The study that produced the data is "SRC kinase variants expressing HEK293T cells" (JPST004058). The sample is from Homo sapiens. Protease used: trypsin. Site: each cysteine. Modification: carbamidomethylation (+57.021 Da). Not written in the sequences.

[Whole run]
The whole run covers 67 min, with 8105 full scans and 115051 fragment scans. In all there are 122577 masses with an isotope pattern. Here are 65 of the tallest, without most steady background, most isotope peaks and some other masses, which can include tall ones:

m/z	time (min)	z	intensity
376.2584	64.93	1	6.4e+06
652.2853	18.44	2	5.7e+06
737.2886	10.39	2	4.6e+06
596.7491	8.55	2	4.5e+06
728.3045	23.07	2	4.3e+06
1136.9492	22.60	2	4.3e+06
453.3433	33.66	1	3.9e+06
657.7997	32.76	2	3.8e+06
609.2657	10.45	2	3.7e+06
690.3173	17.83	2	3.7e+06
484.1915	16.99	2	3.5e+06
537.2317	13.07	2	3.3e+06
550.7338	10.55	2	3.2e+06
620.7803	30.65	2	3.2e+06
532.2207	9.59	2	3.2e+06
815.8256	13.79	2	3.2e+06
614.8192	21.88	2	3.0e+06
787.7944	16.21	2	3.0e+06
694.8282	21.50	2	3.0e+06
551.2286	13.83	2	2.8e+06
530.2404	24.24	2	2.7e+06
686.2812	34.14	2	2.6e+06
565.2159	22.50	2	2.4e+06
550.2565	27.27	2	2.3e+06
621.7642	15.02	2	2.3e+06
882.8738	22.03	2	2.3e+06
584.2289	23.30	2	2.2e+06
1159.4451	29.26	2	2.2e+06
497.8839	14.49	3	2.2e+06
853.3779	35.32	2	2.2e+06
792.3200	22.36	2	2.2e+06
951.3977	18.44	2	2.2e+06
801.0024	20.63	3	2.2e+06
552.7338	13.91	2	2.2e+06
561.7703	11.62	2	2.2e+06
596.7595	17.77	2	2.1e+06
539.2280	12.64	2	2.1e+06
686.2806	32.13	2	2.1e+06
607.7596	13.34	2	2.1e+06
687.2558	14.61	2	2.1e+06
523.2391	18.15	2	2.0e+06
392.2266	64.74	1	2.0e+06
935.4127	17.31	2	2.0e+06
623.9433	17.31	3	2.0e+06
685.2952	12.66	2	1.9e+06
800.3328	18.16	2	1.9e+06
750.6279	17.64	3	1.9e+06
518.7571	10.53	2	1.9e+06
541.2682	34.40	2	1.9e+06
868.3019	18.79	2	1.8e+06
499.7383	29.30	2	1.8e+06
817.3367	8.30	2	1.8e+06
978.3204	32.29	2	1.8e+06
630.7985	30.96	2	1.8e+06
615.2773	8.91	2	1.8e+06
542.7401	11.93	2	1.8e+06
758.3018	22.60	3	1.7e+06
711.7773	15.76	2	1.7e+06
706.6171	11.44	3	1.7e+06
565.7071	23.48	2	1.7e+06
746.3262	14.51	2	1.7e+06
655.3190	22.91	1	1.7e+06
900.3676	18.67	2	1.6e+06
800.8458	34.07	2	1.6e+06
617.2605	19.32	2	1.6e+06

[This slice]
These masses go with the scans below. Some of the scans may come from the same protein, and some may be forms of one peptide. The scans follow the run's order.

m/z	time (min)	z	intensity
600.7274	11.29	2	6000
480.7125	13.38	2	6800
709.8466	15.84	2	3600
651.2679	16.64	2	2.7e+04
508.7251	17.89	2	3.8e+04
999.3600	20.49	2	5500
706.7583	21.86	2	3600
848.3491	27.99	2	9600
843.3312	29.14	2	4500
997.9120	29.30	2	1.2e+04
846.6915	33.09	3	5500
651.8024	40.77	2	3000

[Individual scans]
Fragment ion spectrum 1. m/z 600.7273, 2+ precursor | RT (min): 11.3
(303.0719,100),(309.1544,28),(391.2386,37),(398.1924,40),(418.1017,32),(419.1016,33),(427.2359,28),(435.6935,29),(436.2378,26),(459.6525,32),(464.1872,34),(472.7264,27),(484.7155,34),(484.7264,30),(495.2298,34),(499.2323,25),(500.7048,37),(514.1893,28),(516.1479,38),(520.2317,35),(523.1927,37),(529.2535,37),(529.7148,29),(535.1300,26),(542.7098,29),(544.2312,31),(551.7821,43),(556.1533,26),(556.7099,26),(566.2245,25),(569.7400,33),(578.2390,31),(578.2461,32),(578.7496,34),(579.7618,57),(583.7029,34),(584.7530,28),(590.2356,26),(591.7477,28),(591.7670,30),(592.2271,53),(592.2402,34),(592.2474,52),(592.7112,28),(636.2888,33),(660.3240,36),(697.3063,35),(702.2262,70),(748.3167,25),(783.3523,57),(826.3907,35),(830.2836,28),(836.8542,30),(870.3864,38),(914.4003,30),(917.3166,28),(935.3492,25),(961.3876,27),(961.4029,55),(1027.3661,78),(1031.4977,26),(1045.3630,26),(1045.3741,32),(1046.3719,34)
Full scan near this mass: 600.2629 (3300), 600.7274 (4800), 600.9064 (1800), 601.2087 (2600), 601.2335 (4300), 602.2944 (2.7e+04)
Annotation: 499.2323 y4 | 636.2888 y5 | 783.3523 y6 | 870.3864 y7 | 435.6935 y7++ | 418.1017 b3 | 702.2262 b5 | 830.2836 b6 | 917.3166 b7 | 1045.3741 b8 | 523.1927 b8++ | 1027.3661 b8-H2O | 514.1893 b8-H2O++ | 303.0719 a2 | 1046.3719 b8 isotope
Best candidate: SY(+79.97)SFHQSQH (confidence 99%)
Source protein: Periphilin-1 (PPHLN1, Q8NEY8)

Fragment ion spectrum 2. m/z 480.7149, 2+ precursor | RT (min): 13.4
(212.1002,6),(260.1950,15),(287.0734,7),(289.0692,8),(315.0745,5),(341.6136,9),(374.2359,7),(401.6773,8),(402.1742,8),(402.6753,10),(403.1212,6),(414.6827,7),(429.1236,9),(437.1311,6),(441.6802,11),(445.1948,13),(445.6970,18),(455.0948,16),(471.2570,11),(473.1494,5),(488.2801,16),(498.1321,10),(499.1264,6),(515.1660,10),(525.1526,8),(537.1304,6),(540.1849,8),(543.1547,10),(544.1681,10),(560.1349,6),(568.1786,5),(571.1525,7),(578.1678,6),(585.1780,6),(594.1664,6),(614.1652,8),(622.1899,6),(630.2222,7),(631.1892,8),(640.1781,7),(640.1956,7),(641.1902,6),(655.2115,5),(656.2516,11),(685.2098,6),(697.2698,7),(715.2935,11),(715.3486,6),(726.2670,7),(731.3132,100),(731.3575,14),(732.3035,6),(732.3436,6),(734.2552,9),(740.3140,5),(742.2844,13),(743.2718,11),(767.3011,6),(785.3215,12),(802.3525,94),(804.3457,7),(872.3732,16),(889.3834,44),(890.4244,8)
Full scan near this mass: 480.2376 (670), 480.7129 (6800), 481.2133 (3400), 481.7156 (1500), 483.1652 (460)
Annotation: 260.1950 y2 | 374.2359 y3 | 488.2801 y4 | 731.3132 y5 | 802.3525 y6 | 401.6773 y6++ | 889.3834 y7 | 445.1948 y7++ | 473.1494 b4 | 471.2570 y4-NH3 | 785.3215 y6-NH3 | 212.1002 b3-H2O | 315.0745 int AY(+79.97)
Best candidate: ASAY(+79.97)NNLK (confidence 99%)
Source protein: V-type proton ATPase subunit C 1 (ATP6V1C1, P21283)

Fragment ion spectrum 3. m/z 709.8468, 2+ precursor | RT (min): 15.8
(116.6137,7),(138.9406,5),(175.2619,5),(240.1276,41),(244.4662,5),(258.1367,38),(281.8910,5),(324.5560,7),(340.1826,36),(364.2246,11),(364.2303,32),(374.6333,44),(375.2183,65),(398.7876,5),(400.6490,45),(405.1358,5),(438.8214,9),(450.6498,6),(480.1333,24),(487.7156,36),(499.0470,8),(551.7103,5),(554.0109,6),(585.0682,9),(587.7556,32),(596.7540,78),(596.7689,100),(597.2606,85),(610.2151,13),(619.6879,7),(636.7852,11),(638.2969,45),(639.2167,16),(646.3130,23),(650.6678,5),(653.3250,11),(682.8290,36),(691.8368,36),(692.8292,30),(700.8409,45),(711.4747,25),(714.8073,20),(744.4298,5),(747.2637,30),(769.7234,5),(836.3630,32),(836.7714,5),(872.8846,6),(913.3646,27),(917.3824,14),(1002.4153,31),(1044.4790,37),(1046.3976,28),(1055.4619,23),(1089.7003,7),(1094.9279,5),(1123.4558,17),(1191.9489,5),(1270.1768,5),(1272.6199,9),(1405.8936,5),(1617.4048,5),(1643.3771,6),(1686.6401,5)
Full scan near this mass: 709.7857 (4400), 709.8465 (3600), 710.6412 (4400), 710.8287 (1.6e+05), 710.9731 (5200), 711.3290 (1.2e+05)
Annotation: 375.2183 y3 | 596.7540 y9++ | 364.2303 b3 | 836.3630 b6 | 636.7852 b10++ | 587.7556 y9-H2O++ | 700.8409 precursor-H2O++ | 597.2606 y9++ isotope
Best candidate: LLHTQY(+79.97)HAVEK (confidence 98%)
Source protein: Cytosolic iron-sulfur assembly component 3 (CIAO3, Q9H6Q4)

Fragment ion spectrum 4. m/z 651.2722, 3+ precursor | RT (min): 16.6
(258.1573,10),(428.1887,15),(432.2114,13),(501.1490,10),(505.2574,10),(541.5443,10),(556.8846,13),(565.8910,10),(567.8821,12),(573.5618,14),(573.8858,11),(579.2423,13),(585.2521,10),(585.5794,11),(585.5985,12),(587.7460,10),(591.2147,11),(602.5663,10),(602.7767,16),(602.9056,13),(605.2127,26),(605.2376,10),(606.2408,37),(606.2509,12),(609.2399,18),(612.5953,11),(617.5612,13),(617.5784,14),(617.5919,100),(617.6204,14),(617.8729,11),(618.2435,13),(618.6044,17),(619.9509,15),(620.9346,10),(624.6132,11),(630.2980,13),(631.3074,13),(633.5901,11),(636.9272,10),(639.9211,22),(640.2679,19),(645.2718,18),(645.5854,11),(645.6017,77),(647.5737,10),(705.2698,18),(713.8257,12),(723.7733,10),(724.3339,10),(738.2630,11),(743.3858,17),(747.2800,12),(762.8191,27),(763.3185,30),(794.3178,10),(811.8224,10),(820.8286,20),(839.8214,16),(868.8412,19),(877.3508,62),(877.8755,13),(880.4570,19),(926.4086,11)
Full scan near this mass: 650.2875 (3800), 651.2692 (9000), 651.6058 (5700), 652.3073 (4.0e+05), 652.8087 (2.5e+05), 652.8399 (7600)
Annotation: 630.2980 y5 | 743.3858 y6 | 762.8191 y12++ | 877.3508 y14++ | 617.5919 y15+++ | 605.2127 b10++ | 705.2698 b12++ | 432.2114 y7-NH3++ | 811.8224 y13-NH3++ | 868.8412 y14-NH3++ | 645.2718 precursor-H2O+++ | 763.3185 y12++ isotope
Best candidate: TPNDGSY(+79.97)EQHISHMQK (confidence 80%); alternatively TPNDGS(+79.97)YEQHISHMQK (confidence 10%)
Source protein: C2 domain-containing protein 5 (C2CD5, Q86YS7)

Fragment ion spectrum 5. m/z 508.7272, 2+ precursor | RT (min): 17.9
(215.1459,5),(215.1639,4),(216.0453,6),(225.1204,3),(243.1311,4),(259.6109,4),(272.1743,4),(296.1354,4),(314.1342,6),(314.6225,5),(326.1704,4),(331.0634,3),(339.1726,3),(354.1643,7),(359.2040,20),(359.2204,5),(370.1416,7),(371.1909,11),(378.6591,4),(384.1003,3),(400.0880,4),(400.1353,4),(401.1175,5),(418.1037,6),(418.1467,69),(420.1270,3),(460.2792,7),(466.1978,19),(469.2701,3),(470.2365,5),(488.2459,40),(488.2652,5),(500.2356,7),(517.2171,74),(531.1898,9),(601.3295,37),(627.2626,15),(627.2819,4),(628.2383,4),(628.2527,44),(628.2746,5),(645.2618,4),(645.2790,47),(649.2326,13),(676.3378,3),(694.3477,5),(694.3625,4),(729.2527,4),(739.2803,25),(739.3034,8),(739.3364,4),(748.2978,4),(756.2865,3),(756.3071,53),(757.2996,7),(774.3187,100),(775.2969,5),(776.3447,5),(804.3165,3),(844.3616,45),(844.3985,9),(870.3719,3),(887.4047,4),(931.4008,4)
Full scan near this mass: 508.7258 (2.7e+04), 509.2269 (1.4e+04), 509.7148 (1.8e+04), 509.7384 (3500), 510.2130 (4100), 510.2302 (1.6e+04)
Annotation: 418.1467 y2 | 517.2171 y3 | 645.2790 y4 | 774.3187 y5 | 887.4047 y6 | 243.1311 b2 | 500.2356 b4 | 400.1353 y2-H2O | 401.1175 y2-NH3 | 627.2626 y4-H2O | 628.2527 y4-NH3 | 756.3071 y5-H2O | 757.2996 y5-NH3 | 378.6591 y5-H2O++ | 870.3719 y6-NH3 | 225.1204 b2-H2O | 354.1643 b3-H2O | 371.1909 int IEQ
Best candidate: EIEQVY(+79.97)R (confidence 99%)
Source protein: Periphilin-1 (PPHLN1, Q8NEY8)

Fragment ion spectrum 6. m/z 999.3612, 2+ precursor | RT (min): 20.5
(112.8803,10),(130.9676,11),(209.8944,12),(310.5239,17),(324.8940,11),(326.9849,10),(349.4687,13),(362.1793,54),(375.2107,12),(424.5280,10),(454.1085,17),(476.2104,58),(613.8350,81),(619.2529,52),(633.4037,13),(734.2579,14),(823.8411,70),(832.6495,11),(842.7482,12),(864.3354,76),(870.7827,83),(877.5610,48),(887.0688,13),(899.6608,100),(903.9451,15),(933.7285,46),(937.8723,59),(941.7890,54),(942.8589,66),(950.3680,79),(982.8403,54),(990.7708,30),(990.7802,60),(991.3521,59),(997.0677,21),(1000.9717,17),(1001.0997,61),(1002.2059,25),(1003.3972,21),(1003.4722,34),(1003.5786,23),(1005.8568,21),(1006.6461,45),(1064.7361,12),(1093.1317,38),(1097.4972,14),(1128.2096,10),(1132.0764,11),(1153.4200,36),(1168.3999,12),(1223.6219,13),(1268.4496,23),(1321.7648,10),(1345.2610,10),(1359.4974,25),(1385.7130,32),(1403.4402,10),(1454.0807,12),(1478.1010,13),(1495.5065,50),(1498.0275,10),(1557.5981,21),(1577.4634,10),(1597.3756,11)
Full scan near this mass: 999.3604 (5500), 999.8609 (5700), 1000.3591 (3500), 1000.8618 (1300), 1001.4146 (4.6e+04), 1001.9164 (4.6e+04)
Annotation: 476.2104 y4 | 1153.4200 y8 | 1268.4496 y9 | 950.3680 precursor-H3PO4++
Best candidate: YY(+79.97)SHVDYRDY(+79.97)DEGR (confidence 25%); alternatively YY(+79.97)SHVDY(+79.97)RDYDEGR (confidence 10%); alternatively YYS(+79.97)HVDYRDY(+79.97)DEGR (confidence 5%); alternatively Y(+79.97)YSHVDYRDY(+79.97)DEGR (confidence 5%)
Source protein: Periphilin-1 (PPHLN1, Q8NEY8), if the peptide is right

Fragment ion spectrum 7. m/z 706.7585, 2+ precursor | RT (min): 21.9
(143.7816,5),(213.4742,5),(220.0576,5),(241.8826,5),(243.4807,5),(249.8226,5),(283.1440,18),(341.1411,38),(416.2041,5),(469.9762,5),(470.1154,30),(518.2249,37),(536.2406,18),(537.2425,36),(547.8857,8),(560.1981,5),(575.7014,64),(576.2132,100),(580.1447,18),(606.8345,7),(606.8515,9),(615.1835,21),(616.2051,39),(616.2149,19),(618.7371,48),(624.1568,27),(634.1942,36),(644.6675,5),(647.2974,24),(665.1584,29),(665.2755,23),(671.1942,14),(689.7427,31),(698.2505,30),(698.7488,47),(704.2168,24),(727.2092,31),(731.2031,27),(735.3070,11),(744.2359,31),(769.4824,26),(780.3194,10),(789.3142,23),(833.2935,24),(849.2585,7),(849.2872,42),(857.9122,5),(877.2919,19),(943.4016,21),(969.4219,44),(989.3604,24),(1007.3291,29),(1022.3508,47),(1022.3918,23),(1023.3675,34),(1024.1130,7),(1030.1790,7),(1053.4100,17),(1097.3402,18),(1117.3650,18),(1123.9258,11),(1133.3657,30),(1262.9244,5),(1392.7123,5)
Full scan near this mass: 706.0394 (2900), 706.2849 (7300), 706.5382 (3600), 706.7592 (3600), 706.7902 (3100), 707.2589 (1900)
Annotation: 536.2406 y4 | 665.2755 y5 | 1022.3508 y7 | 575.7014 y8++ | 634.1942 b4 | 877.2919 b6 | 518.2249 y4-H2O | 1133.3657 y8-NH3 | 731.2031 b5-NH3 | 1117.3650 b8-H2O | 849.2872 a6 | 698.2505 precursor-NH3++ | 615.1835 int QY(+79.97)NE | 698.7488 precursor-NH3++ isotope
Best candidate: DFQY(+79.97)NEEEMK (confidence 99%)
Source protein: V-type proton ATPase subunit C 1 (ATP6V1C1, P21283)

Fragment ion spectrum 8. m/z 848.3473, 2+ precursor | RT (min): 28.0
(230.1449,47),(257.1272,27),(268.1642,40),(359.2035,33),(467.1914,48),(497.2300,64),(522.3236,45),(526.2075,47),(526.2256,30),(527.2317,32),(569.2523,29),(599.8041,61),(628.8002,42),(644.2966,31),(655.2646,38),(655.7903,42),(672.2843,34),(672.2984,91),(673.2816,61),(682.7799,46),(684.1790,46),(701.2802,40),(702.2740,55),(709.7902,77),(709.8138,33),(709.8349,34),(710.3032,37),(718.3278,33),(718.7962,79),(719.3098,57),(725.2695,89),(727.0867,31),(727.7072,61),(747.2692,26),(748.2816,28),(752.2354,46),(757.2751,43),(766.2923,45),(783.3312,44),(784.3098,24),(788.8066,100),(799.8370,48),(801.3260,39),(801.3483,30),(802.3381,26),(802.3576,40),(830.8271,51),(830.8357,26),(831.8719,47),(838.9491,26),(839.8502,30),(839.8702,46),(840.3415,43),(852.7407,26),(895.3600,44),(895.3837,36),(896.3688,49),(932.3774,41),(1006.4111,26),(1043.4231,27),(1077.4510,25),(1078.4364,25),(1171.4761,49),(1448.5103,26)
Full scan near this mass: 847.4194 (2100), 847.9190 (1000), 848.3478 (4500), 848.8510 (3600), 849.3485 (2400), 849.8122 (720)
Annotation: 748.2816 y5 | 895.3600 y6 | 1171.4761 y8 | 718.7962 y10++ | 672.2984 b5 | 801.3260 b6 | 1077.4510 b8 | 1448.5103 b10 | 1006.4111 y7-H2O | 709.7902 y10-H2O++ | 655.2646 b5-NH3 | 783.3312 b6-H2O | 784.3098 b6-NH3 | 766.2923 b11-H2O++ | 644.2966 a5 | 839.8502 precursor-NH3++ | 896.3688 y6 isotope
Best candidate: MQQHFEFEY(+79.97)QTK (confidence 98%)
Source protein: Asparagine synthetase [glutamine-hydrolyzing] (ASNS, P08243)

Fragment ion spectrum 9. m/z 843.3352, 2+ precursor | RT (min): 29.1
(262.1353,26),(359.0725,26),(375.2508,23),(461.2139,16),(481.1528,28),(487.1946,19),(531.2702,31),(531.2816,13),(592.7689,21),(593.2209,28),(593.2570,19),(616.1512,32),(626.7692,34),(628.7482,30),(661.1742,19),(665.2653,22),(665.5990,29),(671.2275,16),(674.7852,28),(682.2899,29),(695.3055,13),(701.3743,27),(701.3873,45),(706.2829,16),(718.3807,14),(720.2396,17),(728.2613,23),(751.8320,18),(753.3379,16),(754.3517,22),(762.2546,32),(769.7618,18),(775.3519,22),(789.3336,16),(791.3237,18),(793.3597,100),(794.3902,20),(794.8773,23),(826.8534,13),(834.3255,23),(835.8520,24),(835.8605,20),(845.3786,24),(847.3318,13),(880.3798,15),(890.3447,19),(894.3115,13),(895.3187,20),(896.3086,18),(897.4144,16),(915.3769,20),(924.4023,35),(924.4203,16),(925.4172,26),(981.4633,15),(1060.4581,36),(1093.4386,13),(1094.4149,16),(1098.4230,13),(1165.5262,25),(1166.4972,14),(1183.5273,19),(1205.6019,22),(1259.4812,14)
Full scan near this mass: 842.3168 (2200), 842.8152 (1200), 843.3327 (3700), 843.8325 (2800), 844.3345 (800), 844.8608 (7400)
Annotation: 262.1353 y2 | 762.2546 y5 | 665.2653 y10++ | 593.2570 b4 | 793.3597 b6 | 924.4023 b7 | 775.3519 b6-H2O | 834.3255 precursor-H2O++
Best candidate: IY(+79.97)HVTVMPCY(+79.97)DK (confidence 90%)
Source protein: Cytosolic iron-sulfur assembly component 3 (CIAO3, Q9H6Q4)

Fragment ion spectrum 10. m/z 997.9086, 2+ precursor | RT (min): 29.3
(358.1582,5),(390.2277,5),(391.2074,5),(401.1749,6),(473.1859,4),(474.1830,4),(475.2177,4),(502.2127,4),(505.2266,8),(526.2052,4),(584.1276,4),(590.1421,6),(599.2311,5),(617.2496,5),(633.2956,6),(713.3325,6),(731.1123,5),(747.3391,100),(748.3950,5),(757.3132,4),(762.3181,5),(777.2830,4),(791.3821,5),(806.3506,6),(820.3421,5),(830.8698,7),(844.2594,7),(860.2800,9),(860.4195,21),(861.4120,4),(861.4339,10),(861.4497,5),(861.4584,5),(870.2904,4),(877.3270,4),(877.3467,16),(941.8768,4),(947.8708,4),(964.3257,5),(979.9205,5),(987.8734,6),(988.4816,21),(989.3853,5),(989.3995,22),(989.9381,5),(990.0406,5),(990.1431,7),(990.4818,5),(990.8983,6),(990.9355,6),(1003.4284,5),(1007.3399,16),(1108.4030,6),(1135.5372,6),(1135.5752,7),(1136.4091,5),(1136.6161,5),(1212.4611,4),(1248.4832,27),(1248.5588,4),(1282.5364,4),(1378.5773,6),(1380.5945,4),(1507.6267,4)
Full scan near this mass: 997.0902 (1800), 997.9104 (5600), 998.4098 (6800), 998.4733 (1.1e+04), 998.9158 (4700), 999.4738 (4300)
Annotation: 505.2266 y5 | 633.2956 y6 | 747.3391 y7 | 860.4195 y8 | 988.4816 y9 | 1135.5372 y10 | 1378.5773 y11 | 358.1582 b3 | 473.1859 b4 | 617.2496 b6 | 860.2800 b7 | 1007.3399 b8 | 1248.4832 b10 | 599.2311 b6-H2O | 989.3995 precursor-NH3++
Best candidate: IEDDGSY(+79.97)FQINQDGGTR (confidence 99%)
Source protein: Cytosolic iron-sulfur assembly component 3 (CIAO3, Q9H6Q4)

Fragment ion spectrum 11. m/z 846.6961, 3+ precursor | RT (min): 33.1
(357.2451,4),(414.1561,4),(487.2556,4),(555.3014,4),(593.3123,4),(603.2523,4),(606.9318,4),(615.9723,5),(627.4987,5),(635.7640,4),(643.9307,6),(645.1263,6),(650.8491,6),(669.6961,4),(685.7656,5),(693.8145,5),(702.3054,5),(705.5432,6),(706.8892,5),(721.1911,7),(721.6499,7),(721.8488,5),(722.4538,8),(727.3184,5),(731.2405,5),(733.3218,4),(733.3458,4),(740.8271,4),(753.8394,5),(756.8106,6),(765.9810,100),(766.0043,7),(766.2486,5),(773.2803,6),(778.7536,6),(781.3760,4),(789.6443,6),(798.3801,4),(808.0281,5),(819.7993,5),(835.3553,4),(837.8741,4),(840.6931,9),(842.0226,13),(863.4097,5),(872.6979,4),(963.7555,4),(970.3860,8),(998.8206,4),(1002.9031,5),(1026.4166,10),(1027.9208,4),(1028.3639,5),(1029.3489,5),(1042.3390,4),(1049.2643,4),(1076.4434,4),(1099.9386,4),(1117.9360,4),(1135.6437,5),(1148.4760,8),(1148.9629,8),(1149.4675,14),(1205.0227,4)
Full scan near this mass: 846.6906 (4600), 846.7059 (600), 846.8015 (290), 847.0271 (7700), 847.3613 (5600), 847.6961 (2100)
Annotation: 357.2451 y3 | 1026.4166 y18++ | 1099.9386 y19++ | 1148.4760 y20++ | 765.9810 y20+++ | 1205.0227 y21++ | 487.2556 b4 | 798.3801 y15-H3PO4++ | 840.6931 precursor-H2O+++
Best candidate: EIPFNEDPNPNTHSS(+79.97)GPST(+79.97)PLK (confidence 20%); alternatively EIPFNEDPNPNTHS(+79.97)SGPST(+79.97)PLK (confidence 15%); alternatively EIPFNEDPNPNTHSS(+79.97)GPS(+79.97)TPLK (confidence 10%); alternatively EIPFNEDPNPNTHS(+79.97)SGPS(+79.97)TPLK (confidence 10%)
Source protein: C2 domain-containing protein 5 (C2CD5, Q86YS7), if the peptide is right

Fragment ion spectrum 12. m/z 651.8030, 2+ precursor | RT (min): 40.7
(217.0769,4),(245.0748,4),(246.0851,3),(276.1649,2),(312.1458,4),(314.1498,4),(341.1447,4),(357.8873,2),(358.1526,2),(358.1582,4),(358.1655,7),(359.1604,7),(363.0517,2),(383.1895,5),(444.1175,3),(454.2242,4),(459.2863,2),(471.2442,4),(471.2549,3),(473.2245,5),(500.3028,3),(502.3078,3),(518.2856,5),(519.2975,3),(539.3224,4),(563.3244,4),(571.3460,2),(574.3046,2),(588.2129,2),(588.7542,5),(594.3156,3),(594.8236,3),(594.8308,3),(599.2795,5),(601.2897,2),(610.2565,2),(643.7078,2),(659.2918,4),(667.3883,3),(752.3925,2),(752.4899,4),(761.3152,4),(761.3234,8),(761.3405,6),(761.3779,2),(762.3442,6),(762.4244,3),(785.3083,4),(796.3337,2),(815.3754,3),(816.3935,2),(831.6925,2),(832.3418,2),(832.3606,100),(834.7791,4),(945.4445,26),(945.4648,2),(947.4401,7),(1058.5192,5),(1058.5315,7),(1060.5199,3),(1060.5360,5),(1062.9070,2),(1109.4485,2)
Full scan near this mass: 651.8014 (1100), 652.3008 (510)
Annotation: 276.1649 y2 | 518.2856 y4 | 761.3234 y5 | 832.3606 y6 | 945.4445 y7 | 473.2245 y7++ | 1058.5315 y8 | 245.0748 b2 | 358.1582 b3 | 471.2442 b4 | 785.3083 b6 | 444.1175 int AY(+79.97)E
Best candidate: DELIAY(+79.97)ELTR (confidence 99%)
Source protein: Ubiquitin carboxyl-terminal hydrolase 13 (USP13, Q92995)

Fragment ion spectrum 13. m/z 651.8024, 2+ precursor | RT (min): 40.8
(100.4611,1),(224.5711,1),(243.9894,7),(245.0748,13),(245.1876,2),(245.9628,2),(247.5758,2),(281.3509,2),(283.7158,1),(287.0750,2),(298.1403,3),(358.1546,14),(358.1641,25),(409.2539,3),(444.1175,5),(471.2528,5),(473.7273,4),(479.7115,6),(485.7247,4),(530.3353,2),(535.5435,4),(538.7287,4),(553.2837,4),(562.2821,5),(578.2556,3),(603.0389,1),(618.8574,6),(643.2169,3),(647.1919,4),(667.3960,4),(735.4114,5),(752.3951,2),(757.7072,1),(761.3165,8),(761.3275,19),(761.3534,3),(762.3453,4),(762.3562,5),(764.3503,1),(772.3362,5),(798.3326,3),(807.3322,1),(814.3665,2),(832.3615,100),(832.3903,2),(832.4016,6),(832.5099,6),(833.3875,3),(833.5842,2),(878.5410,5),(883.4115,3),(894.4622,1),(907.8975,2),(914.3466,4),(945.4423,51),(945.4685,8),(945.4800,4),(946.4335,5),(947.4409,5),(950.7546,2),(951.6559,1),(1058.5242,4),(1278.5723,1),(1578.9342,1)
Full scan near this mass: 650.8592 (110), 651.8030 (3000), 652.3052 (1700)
The same precursor as scan 12 and at about the same time. Recurring here: scan 12's b2, b3, b4, y5, y6, y7 and y8.
Annotation: 761.3275 y5 | 832.3615 y6 | 945.4423 y7 | 1058.5242 y8 | 245.0748 b2 | 358.1641 b3 | 471.2528 b4 | 914.3466 b7 | 444.1175 int AY(+79.97)E
Best candidate: DELIAY(+79.97)ELTR (confidence 99%)
Source protein: Ubiquitin carboxyl-terminal hydrolase 13 (USP13, Q92995)

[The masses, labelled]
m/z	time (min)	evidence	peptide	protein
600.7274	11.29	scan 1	SY(+79.97)SFHQSQH	PPHLN1
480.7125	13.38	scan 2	ASAY(+79.97)NNLK	ATP6V1C1
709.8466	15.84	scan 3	LLHTQY(+79.97)HAVEK	CIAO3
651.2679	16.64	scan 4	TPNDGSY(+79.97)EQHISHMQK (site uncertain)	C2CD5
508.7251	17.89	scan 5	EIEQVY(+79.97)R	PPHLN1
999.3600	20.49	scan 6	YY(+79.97)SHVDYRDY(+79.97)DEGR (only a guess)	PPHLN1, if the peptide is right
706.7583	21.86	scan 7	DFQY(+79.97)NEEEMK	ATP6V1C1
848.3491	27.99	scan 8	MQQHFEFEY(+79.97)QTK	ASNS
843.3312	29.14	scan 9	IY(+79.97)HVTVMPCY(+79.97)DK	CIAO3
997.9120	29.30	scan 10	IEDDGSY(+79.97)FQINQDGGTR	CIAO3
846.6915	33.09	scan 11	EIPFNEDPNPNTHSS(+79.97)GPST(+79.97)PLK (only a guess)	C2CD5, if the peptide is right
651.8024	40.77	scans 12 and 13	DELIAY(+79.97)ELTR	USP13

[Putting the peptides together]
- Scans 1 and 5: 2 peptides of Periphilin-1 (PPHLN1, Q8NEY8). These scans cover residues 161-169 and 300-306 of its 458 residues. Scan 6 may belong here too.
- Scans 2 and 7: 2 peptides of V-type proton ATPase subunit C 1 (ATP6V1C1, P21283). These scans cover residues 140-147 and 250-259 of its 382 residues.
- Scans 3, 9 and 10: 3 peptides of Cytosolic iron-sulfur assembly component 3 (CIAO3, Q9H6Q4). These scans cover residues 43-59, 238-249 and 457-467 of its 476 residues.